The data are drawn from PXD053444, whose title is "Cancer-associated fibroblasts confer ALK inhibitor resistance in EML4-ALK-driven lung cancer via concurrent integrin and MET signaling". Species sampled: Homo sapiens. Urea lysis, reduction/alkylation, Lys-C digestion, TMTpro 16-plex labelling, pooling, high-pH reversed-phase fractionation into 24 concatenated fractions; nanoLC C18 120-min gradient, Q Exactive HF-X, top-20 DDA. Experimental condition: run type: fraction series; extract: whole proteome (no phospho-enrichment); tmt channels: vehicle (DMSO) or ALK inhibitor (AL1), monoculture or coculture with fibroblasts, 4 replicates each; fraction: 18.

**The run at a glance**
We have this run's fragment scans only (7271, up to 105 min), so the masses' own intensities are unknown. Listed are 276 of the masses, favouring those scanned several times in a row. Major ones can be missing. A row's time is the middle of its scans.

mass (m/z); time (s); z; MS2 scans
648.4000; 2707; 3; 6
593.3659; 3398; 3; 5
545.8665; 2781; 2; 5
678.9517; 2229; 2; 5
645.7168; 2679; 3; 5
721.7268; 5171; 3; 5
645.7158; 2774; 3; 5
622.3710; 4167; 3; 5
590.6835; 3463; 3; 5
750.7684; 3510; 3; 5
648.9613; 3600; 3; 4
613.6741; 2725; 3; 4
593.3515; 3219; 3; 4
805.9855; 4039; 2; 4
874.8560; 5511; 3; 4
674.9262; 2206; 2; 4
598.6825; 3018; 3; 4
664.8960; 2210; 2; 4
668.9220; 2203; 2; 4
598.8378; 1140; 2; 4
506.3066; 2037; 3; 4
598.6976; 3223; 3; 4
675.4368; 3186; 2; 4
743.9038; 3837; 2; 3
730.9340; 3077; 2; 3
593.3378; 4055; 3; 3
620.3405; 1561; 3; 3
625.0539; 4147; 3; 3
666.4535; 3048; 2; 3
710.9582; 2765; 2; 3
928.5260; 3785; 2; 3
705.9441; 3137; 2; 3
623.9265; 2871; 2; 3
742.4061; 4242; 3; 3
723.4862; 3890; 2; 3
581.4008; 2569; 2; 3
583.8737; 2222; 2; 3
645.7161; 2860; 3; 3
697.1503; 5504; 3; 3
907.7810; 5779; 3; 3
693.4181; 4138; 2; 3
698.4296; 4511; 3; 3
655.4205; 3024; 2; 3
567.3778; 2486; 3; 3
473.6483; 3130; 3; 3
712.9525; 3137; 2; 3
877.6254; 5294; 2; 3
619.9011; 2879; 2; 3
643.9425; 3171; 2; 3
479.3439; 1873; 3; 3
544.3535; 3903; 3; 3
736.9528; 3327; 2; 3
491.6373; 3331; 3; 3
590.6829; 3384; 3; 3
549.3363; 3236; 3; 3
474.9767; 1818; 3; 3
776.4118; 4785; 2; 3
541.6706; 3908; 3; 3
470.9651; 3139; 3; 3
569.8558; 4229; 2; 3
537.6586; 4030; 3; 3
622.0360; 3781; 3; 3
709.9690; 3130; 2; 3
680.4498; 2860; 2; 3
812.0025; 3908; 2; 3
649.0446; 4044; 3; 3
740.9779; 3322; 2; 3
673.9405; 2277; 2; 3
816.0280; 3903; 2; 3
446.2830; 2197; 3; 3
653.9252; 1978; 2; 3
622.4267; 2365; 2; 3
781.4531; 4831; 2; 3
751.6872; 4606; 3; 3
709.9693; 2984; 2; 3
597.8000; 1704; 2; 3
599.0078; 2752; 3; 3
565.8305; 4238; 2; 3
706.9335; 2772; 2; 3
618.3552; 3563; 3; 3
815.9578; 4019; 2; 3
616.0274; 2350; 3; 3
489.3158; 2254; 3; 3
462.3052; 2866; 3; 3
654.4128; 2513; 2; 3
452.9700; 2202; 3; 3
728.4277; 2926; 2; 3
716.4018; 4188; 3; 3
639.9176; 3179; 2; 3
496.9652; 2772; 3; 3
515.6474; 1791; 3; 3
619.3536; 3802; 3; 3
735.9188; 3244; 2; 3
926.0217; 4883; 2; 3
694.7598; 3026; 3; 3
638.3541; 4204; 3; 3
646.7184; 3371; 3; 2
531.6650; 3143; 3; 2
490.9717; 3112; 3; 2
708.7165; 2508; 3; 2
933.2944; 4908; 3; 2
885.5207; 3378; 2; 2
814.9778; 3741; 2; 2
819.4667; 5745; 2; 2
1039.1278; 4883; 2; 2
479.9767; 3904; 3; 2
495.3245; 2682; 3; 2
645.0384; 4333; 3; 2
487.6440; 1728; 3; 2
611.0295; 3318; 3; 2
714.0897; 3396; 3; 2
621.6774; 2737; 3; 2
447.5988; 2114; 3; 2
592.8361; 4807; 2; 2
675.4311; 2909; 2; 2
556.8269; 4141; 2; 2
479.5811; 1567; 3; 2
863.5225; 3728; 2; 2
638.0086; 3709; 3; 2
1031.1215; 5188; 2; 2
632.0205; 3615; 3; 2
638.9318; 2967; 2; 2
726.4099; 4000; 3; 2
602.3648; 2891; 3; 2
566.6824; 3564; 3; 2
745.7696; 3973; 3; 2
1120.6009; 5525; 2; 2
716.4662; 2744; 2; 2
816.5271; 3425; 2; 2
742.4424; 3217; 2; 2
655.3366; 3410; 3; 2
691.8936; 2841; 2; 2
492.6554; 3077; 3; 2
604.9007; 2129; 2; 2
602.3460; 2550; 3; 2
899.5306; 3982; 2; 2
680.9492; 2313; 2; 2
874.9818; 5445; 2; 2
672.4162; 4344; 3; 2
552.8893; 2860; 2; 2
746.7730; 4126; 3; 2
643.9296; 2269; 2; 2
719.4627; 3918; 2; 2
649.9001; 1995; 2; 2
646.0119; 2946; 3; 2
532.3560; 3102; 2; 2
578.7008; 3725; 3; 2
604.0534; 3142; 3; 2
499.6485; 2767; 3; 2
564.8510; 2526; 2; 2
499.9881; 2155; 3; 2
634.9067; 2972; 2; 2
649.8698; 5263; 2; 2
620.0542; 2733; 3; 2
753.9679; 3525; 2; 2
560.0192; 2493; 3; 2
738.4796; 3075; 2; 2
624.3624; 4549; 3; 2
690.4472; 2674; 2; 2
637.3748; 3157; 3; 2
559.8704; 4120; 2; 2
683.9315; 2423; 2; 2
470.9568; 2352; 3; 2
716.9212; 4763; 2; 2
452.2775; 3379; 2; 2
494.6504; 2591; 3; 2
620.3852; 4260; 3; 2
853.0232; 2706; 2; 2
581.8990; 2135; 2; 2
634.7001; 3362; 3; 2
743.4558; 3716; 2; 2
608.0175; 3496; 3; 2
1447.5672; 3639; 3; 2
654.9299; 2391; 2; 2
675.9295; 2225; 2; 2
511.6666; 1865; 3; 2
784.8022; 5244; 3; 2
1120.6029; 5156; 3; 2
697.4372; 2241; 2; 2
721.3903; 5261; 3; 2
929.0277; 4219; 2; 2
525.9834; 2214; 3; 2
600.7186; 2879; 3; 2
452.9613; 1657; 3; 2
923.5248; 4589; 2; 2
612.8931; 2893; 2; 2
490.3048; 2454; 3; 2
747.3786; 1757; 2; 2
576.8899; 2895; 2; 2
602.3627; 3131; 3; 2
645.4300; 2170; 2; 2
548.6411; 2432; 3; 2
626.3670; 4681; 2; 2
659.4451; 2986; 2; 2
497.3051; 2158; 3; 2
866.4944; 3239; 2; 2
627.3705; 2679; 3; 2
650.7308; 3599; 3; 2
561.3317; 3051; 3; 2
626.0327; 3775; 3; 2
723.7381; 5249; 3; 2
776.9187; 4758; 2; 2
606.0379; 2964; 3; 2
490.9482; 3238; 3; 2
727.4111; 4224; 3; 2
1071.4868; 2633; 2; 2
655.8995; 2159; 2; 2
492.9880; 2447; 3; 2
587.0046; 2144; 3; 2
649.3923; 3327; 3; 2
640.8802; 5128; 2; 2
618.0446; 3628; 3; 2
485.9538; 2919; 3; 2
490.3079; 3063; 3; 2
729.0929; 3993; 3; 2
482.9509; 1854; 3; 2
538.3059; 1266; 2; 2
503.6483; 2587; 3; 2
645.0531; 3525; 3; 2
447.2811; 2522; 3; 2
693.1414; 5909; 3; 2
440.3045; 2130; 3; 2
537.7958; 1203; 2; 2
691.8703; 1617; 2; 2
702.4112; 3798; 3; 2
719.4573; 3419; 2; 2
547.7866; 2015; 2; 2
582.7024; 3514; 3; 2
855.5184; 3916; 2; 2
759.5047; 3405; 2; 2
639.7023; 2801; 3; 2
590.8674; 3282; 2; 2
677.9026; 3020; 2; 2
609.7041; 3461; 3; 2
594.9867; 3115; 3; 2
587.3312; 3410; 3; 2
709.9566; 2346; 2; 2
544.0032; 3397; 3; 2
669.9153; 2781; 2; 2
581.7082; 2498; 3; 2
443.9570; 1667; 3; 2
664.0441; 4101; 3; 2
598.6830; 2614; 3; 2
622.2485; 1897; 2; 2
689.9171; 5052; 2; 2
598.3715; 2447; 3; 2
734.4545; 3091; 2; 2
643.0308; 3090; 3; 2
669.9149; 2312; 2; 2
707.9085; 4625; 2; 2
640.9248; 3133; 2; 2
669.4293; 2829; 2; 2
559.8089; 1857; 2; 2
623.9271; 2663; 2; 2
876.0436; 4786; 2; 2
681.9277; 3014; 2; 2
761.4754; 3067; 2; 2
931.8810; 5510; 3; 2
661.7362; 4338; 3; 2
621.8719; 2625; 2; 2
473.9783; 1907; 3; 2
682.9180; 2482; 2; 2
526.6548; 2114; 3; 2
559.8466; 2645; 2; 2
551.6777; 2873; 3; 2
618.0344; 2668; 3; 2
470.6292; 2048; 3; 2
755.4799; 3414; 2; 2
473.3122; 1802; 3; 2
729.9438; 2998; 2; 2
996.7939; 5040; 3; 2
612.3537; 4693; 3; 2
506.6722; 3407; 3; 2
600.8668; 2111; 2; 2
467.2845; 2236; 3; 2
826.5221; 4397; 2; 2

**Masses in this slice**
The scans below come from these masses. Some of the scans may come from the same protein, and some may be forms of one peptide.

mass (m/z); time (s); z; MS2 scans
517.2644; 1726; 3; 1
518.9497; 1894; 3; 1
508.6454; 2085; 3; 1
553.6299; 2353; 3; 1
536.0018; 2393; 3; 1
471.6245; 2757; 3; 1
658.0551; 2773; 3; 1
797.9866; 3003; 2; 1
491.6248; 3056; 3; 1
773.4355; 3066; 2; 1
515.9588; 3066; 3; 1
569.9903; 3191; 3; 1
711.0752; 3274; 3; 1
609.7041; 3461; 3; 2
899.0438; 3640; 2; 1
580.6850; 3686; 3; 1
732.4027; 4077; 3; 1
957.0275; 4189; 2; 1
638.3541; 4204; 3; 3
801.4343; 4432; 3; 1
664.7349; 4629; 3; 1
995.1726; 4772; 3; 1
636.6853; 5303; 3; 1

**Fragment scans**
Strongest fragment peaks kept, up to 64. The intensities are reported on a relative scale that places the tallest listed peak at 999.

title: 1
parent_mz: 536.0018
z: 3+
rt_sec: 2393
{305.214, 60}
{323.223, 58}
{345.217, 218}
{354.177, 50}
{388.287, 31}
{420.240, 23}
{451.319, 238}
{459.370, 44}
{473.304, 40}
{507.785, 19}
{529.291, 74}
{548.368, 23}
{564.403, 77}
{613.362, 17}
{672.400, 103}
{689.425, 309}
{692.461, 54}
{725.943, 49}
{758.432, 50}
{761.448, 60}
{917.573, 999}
Peak annotations:
intact tag	305.214
b3++	345.217
int(PQQ)	354.177
y1+	451.319
y2+	564.403
b3-NH3+	672.400
b3+	689.425
y3+	692.461
y5+	917.573
Proposed sequence: (+304.21)-RLDPQQIK(+304.21)
Posterior probability: 95%

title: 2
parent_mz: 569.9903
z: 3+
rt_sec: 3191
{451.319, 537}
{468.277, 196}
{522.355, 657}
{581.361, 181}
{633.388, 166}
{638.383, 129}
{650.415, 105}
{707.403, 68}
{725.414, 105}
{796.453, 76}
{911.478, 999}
Peak annotations:
y1+	451.319
b1+	468.277
y2+	522.355
b2+	581.361
y3-NH3+	633.388
b3+	638.383
y3+	650.415
b4-H2O+	707.403
b4+	725.414
b5+	796.453
b6+	911.478
Proposed sequence: (+304.21)-YIGSADFQAK(+304.21)
Posterior probability: 99%

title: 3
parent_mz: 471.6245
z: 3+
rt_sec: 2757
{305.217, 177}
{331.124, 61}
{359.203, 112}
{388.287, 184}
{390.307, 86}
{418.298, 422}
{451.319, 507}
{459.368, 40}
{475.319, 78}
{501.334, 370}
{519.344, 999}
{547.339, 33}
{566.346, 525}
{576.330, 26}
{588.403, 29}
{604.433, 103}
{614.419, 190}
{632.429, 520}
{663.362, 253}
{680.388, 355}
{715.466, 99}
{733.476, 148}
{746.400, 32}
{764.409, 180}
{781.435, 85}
Peak annotations:
int(TND)	331.124
b1+	418.298
y1+	451.319
b2-H2O+	501.334
b2+	519.344
y2+	566.346
a3+	604.433
b3-H2O+	614.419
b3+	632.429
y3-NH3+	663.362
y3+	680.388
b4-H2O+	715.466
b4+	733.476
y4-NH3+	764.409
y4+	781.435
Proposed sequence: (+304.21)-ITITNDK(+304.21)
Posterior probability: 50%
Close rivals: (+304.21)-ITLTNDK(+304.21) (prob. 50%)

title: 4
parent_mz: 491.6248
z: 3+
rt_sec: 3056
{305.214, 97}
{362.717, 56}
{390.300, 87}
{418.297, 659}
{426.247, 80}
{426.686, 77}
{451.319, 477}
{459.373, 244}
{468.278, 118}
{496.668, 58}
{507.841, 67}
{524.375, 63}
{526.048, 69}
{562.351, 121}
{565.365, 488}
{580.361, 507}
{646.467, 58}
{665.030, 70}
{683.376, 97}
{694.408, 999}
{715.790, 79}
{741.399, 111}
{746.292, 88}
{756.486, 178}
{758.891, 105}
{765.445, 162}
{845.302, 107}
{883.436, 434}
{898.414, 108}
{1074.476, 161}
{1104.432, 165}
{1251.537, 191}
Peak annotations:
intact tag	305.214
a1+	390.300
b1+	418.297
y1+	451.319
y2-H2O+	562.351
b2+	565.365
y2+	580.361
b3+	694.408
b4+	765.445
Proposed sequence: (+304.21)-LFEAQEK(+304.21)
Posterior probability: 99%

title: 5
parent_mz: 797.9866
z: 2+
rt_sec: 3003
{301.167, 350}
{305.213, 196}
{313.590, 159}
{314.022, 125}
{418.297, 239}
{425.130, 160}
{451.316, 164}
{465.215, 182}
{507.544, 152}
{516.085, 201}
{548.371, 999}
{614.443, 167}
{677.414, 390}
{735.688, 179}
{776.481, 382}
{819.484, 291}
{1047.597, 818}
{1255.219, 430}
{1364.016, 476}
Peak annotations:
intact tag	305.213
b1+	418.297
y1+	451.316
y2+	548.371
y3+	677.414
y4+	776.481
b5+	819.484
b7+	1047.597
Proposed sequence: (+304.21)-LNSSIVEPK(+304.21)
Posterior probability: 99%

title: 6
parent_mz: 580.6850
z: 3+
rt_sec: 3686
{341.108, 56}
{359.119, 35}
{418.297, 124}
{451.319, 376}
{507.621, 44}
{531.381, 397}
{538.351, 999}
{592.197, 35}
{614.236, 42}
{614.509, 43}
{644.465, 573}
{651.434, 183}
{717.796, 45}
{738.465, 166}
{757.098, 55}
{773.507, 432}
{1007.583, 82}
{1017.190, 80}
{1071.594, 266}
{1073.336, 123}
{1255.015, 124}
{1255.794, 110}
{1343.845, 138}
Peak annotations:
int(END-H2O)	341.108
int(END)	359.119
b1+	418.297
y1+	451.319
b2+	531.381
y2+	538.351
b3+	644.465
y3+	651.434
y4+	738.465
b4+	773.507
b7-H2O+	1071.594
Proposed sequence: (+304.21)-LLLENDSLSK(+304.21)
Posterior probability: 99%

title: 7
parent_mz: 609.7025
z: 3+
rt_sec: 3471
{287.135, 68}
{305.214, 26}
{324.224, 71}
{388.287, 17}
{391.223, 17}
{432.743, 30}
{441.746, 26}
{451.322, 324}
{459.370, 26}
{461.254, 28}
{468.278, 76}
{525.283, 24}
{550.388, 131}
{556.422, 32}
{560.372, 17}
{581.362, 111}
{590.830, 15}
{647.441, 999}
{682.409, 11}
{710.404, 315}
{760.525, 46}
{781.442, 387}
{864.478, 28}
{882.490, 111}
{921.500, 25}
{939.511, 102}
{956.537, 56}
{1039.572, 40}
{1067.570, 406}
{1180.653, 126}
Peak annotations:
int(TGQ)	287.135
intact tag	305.214
y3++	324.224
y1+	451.322
b1+	468.278
y2+	550.388
b2+	581.362
y3+	647.441
a3+	682.409
b3+	710.404
y4+	760.525
b4+	781.442
b5-H2O+	864.478
b5+	882.490
b6-H2O+	921.500
b6+	939.511
a7+	1039.572
b7+	1067.570
b8+	1180.653
Proposed sequence: (+304.21)-YLEATGQLPVK(+304.21)
Posterior probability: 99%

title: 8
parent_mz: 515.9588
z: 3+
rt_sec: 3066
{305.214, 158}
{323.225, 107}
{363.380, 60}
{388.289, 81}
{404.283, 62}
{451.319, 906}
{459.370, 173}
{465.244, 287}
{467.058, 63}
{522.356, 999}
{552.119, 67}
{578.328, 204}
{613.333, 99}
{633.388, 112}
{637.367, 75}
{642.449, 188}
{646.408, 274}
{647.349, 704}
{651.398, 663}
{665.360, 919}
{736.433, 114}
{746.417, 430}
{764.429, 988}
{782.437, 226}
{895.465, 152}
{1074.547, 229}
Peak annotations:
intact tag	305.214
y1+	451.319
b1+	465.244
y2+	522.356
b2+	578.328
y3-H2O+	633.388
a3+	637.367
b3-H2O+	647.349
y3+	651.398
b3+	665.360
a4+	736.433
b4-H2O+	746.417
b4+	764.429
y4+	782.437
b5+	895.465
Proposed sequence: (+304.21)-C(+57.02)LSVMEAK(+304.21)
Posterior probability: 99%

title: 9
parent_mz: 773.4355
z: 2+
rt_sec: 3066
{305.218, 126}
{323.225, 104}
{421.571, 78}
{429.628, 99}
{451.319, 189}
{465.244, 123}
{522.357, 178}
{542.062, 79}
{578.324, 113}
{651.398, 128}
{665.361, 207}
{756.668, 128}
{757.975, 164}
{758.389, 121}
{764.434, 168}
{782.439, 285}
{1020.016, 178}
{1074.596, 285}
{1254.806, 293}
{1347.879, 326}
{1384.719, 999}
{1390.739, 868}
The same neutral mass as scan 8, at another charge and at about the same time. Shared peaks include that scan's b1+, b2+, b3+, b4+, y1+, y2+, y3+ and y4+.
Peak annotations:
y1+	451.319
b1+	465.244
y2+	522.357
b2+	578.324
y3+	651.398
b3+	665.361
b4+	764.434
y4+	782.439
Proposed sequence: (+304.21)-C(+57.02)LSVMEAK(+304.21)
Posterior probability: 99%

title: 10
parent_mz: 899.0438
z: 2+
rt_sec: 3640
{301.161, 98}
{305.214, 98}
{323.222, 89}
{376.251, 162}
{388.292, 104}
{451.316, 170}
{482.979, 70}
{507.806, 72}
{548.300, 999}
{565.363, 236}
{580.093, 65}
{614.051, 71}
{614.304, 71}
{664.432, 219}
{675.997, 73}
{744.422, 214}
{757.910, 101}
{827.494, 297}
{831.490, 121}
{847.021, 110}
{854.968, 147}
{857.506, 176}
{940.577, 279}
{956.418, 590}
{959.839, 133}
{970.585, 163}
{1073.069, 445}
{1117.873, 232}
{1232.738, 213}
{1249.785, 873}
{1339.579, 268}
Peak annotations:
intact tag	305.214
b1+	376.251
y1+	451.316
b3+	548.300
y2+	565.363
y3+	664.432
b5+	744.422
y4+	827.494
b6+	857.506
y5+	940.577
b7+	970.585
y8+	1249.785
Proposed sequence: (+304.21)-AGDPVILYVNK(+304.21)
Posterior probability: 99%

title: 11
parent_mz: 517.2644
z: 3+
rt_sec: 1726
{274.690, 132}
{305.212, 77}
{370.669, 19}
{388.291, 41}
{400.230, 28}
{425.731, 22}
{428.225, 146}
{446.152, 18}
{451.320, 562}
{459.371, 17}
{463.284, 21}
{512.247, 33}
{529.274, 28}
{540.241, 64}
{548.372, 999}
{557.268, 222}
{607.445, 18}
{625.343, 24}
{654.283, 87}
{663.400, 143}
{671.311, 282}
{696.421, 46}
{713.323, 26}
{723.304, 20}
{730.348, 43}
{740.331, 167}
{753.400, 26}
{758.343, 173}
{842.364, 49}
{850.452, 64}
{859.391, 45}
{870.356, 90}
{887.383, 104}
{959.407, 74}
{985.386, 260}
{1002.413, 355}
Peak annotations: no ion series assigned
Proposed sequence: no peptide assigned

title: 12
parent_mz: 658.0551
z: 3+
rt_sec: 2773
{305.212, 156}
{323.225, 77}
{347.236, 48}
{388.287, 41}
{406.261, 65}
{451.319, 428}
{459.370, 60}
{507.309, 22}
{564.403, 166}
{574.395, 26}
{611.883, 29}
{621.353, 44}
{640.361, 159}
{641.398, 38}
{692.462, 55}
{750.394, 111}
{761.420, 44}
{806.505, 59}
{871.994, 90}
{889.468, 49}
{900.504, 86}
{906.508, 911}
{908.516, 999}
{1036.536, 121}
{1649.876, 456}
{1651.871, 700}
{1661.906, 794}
Peak annotations:
intact tag	305.212
b1+	406.261
y1+	451.319
b2+	507.309
y2+	564.403
y7++	611.883
b3+	621.353
y3+	692.462
b4+	750.394
b10++	761.420
y4+	806.505
b5-NH3+	889.468
b6-NH3+	1036.536
Proposed sequence: (+304.21)-TTNERFLNQIK(+304.21)
Posterior probability: 99%

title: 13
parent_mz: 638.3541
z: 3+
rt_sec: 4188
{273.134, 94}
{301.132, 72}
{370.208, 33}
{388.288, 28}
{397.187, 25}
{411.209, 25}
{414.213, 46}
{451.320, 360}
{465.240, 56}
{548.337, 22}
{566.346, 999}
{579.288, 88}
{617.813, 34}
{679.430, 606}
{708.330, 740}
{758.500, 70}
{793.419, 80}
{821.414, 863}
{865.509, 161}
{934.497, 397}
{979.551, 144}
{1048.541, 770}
Peak annotations:
int(NW-CO)	273.134
int(NW)	301.132
int(INW)	414.213
y1+	451.320
b1+	465.240
y2-H2O+	548.337
y2+	566.346
b2+	579.288
y3+	679.430
b3+	708.330
a4+	793.419
b4+	821.414
y4+	865.509
b5+	934.497
y5+	979.551
b6+	1048.541
Proposed sequence: (+304.21)-C(+57.02)NEIINWLDK(+304.21)
Posterior probability: 99%

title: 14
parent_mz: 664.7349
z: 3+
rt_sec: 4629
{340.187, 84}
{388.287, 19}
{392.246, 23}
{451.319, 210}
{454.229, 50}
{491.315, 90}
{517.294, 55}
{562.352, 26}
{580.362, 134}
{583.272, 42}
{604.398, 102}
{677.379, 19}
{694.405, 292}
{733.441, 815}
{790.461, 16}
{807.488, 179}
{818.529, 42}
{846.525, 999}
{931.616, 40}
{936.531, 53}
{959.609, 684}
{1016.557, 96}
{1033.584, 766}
Peak annotations:
int(IPE)	340.187
b1+	392.246
y1+	451.319
int(PELN)	454.229
b2+	491.315
y6++	517.294
y2-H2O+	562.352
y2+	580.362
int(PELNE)	583.272
b3+	604.398
y3-NH3+	677.379
y3+	694.405
b4+	733.441
y4-NH3+	790.461
y4+	807.488
a5+	818.529
b5+	846.525
a6+	931.616
y5+	936.531
b6+	959.609
y6-NH3+	1016.557
y6+	1033.584
Proposed sequence: (+304.21)-SVLELIPELNEK(+304.21)
Posterior probability: 99%

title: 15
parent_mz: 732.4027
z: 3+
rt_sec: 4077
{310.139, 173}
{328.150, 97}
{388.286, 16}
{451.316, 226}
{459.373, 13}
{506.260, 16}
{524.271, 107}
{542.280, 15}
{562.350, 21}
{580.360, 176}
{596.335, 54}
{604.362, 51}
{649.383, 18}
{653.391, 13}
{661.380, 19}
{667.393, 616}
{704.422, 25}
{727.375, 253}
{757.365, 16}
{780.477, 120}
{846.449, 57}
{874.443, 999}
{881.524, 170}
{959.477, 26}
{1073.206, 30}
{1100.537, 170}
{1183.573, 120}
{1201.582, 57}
Peak annotations:
int(PET-H2O)	310.139
int(PET)	328.150
y1+	451.316
int(PETLT)	542.280
y2-H2O+	562.350
y2+	580.360
b2+	596.335
y3-H2O+	649.383
y9++	661.380
y3+	667.393
b3+	727.375
y4+	780.477
a4+	846.449
b4+	874.443
y5+	881.524
b6+	1100.537
b7-H2O+	1183.573
b7+	1201.582
Proposed sequence: (+304.21)-QYMFPETLTISEK(+304.21)
Posterior probability: 99%

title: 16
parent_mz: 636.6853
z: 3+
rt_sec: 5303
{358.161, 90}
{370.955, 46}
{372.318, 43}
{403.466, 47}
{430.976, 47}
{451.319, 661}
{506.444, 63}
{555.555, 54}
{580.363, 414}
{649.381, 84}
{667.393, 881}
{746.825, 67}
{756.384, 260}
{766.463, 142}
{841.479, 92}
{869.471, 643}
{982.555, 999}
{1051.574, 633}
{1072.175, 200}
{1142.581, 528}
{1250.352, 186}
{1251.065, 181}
Peak annotations:
b3+	358.161
y1+	451.319
y2+	580.363
y3-H2O+	649.381
y3+	667.393
b6+	756.384
y4+	766.463
a7+	841.479
b7+	869.471
b8+	982.555
b9+	1142.581
Proposed sequence: (+42.01)-SDILRELLC(+57.02)VSEK(+304.21)
Posterior probability: 99%

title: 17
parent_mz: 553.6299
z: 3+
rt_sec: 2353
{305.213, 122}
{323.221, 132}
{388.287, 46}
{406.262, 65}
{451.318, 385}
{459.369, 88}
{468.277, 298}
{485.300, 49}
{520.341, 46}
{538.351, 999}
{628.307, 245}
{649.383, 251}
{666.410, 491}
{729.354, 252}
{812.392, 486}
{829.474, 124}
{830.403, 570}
Peak annotations:
intact tag	305.213
y1+	451.318
b1+	468.277
y2-H2O+	520.341
y2+	538.351
b2+	628.307
y3-NH3+	649.383
y3+	666.410
b3+	729.354
b4-H2O+	812.392
y4+	829.474
b4+	830.403
Proposed sequence: (+304.21)-YC(+57.02)TTYQSK(+304.21)
Posterior probability: 99%

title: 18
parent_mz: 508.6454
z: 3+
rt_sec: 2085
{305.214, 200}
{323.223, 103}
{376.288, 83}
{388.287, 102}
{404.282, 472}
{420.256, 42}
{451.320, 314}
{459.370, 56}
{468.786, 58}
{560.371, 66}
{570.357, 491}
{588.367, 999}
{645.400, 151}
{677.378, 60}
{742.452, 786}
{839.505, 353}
Peak annotations:
intact tag	305.214
a1+	376.288
b1+	404.282
y5++	420.256
y1+	451.320
y6++	468.786
a3+	560.371
b3-H2O+	570.357
b3+	588.367
y3+	645.400
y4+	742.452
y5+	839.505
Proposed sequence: (+304.21)-VPSPPPGHK(+304.21)
Posterior probability: 99%

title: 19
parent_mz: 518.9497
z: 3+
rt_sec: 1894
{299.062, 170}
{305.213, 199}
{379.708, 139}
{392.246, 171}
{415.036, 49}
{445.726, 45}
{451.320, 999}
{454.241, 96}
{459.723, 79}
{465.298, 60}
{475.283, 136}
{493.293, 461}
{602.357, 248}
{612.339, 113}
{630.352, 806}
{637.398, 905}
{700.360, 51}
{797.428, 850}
Peak annotations:
intact tag	305.213
b4++	379.708
b1+	392.246
y1+	451.320
b5++	459.723
a2+	465.298
b2-H2O+	475.283
b2+	493.293
a3+	602.357
b3-H2O+	612.339
b3+	630.352
y2+	637.398
y3+	797.428
Proposed sequence: (+304.21)-STHQC(+57.02)WK(+304.21)
Posterior probability: 99%

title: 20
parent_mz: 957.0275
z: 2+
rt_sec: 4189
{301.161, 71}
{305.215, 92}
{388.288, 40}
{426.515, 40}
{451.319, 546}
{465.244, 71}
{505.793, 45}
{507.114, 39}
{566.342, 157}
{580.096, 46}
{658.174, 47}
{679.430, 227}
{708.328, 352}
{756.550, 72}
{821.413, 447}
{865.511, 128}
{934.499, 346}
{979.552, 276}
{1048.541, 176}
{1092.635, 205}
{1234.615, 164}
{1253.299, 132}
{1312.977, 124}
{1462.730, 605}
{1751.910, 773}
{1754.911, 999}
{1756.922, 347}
The same neutral mass as scan 13, in a different charge state and at about the same time. Recurring here: that scan's b4+, b5+, b6+, y1+, y2+, y3+, y4+ and y5+.
Peak annotations:
intact tag	305.215
y1+	451.319
b1+	465.244
y2+	566.342
y3+	679.430
b3+	708.328
b4+	821.413
y4+	865.511
b5+	934.499
y5+	979.552
b6+	1048.541
y6+	1092.635
b7+	1234.615
b9+	1462.730
Proposed sequence: (+304.21)-C(+57.02)NEIINWLDK(+304.21)
Posterior probability: 99%

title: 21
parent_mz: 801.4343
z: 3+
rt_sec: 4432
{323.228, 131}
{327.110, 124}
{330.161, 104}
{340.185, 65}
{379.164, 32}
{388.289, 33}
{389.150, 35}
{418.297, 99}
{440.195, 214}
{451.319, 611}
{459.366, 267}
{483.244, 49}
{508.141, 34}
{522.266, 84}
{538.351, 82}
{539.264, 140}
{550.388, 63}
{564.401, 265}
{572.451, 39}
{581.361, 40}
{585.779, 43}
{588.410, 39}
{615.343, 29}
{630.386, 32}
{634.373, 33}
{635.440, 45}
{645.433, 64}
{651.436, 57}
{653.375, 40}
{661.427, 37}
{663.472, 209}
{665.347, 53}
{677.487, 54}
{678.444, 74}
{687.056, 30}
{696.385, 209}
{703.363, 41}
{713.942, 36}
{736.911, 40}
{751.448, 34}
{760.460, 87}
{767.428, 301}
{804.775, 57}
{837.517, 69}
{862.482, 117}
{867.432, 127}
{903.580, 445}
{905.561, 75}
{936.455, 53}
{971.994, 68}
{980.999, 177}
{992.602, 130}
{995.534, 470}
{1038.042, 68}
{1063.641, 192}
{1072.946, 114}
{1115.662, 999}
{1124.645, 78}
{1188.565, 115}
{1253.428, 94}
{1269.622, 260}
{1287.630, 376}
Peak annotations:
int(PEL)	340.185
y1+	451.319
b2+	522.266
y2+	564.401
int(PDPELI)	665.347
y3+	677.487
b5+	867.432
y5+	903.580
b6-H2O+	936.455
y7+	1115.662
b8+	1188.565
b9-H2O+	1269.622
b9+	1287.630
Proposed sequence: (+304.21)-GC(+57.02)PFTSFSVPDPELIK(+304.21)
Posterior probability: 99%

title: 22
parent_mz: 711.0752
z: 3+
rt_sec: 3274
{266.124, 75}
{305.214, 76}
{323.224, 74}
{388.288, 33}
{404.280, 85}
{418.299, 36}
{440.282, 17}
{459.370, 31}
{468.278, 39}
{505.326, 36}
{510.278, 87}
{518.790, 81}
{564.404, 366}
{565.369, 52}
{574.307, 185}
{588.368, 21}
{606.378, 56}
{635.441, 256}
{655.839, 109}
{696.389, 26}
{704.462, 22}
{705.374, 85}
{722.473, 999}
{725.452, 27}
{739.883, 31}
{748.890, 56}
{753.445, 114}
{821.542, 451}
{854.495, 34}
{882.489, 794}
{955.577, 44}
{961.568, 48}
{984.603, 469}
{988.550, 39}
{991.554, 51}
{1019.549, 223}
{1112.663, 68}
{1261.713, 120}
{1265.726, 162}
Peak annotations:
int(HQ)	266.124
intact tag	305.214
b1+	404.280
b2+	505.326
b6++	510.278
y2+	564.404
b7++	574.307
b3-H2O+	588.368
b3+	606.378
y3+	635.441
b8++	655.839
y4-H2O+	704.462
b9++	705.374
y4+	722.473
a4+	725.452
b10-H2O++	739.883
b10++	748.890
b4+	753.445
y5+	821.542
a5+	854.495
b5+	882.489
y6+	984.603
a6+	991.554
b6+	1019.549
y7+	1112.663
Proposed sequence: (+304.21)-VTTFEHQYVSAIK(+304.21)
Posterior probability: 99%

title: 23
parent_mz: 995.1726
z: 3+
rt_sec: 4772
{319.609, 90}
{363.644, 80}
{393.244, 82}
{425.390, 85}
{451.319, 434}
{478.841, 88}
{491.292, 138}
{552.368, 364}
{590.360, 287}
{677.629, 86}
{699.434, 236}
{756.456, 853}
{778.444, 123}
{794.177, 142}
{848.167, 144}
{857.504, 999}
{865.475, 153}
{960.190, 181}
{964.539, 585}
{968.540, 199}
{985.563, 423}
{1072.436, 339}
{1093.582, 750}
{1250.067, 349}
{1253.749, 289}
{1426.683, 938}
Peak annotations:
y1+	451.319
b1+	491.292
y2+	552.368
b2+	590.360
y3+	699.434
y4+	756.456
b4+	778.444
y5+	857.504
b5+	865.475
b6+	964.539
y6-NH3+	968.540
y6+	985.563
b7+	1093.582
b10+	1426.683
Proposed sequence: (+304.21)-WVSTSVESMDWDSAIQTGFTK(+304.21)
Posterior probability: 99%

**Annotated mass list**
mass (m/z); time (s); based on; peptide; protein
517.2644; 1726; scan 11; unassigned; -
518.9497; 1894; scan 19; (+304.21)-STHQC(+57.02)WK(+304.21); PPA2
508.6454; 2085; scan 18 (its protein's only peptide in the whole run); (+304.21)-VPSPPPGHK(+304.21); TOP1 (rests on one peptide)
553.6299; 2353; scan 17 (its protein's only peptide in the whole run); (+304.21)-YC(+57.02)TTYQSK(+304.21); ATP2C1 (rests on one peptide)
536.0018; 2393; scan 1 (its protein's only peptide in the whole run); (+304.21)-RLDPQQIK(+304.21); PRKG2 (rests on one peptide)
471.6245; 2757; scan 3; (+304.21)-ITITNDK(+304.21) (I or L uncertain); HSPA8 (or a close relative)
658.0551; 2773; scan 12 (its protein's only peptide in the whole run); (+304.21)-TTNERFLNQIK(+304.21); DAP3 (rests on one peptide)
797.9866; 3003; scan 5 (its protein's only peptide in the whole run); (+304.21)-LNSSIVEPK(+304.21); NFKB2 (rests on one peptide)
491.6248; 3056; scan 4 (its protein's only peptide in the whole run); (+304.21)-LFEAQEK(+304.21); CARS1 (rests on one peptide)
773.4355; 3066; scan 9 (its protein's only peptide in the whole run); (+304.21)-C(+57.02)LSVMEAK(+304.21); AARS1 (rests on one peptide)
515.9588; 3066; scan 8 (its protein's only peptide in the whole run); (+304.21)-C(+57.02)LSVMEAK(+304.21); AARS1 (rests on one peptide)
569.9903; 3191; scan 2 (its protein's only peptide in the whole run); (+304.21)-YIGSADFQAK(+304.21); GPR176 (rests on one peptide)
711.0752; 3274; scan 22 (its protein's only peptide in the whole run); (+304.21)-VTTFEHQYVSAIK(+304.21); GNA11 (rests on one peptide)
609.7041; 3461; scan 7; (+304.21)-YLEATGQLPVK(+304.21); GFM1
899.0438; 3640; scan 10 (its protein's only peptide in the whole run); (+304.21)-AGDPVILYVNK(+304.21); TM9SF1 (rests on one peptide)
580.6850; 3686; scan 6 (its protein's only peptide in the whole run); (+304.21)-LLLENDSLSK(+304.21); UACA (rests on one peptide)
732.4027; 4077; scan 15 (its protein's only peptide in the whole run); (+304.21)-QYMFPETLTISEK(+304.21); MGAT2 (rests on one peptide)
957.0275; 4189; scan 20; (+304.21)-C(+57.02)NEIINWLDK(+304.21); HSPA8
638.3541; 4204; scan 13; (+304.21)-C(+57.02)NEIINWLDK(+304.21); HSPA8
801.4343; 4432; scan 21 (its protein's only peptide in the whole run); (+304.21)-GC(+57.02)PFTSFSVPDPELIK(+304.21); PTGS2 (rests on one peptide)
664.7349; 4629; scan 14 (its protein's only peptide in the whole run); (+304.21)-SVLELIPELNEK(+304.21); LRPPRC (rests on one peptide)
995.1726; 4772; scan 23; (+304.21)-WVSTSVESMDWDSAIQTGFTK(+304.21); HEBP2
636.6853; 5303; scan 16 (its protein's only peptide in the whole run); (+42.01)-SDILRELLC(+57.02)VSEK(+304.21); INPP1 (rests on one peptide)

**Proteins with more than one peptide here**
- Scans 3, 13 and 20: 2 peptides of Heat shock cognate 71 kDa protein (HSPA8, P11142). These scans cover residues 501-507 and 574-583 of its 646 residues. 1 of the peptides could also come from a close relative.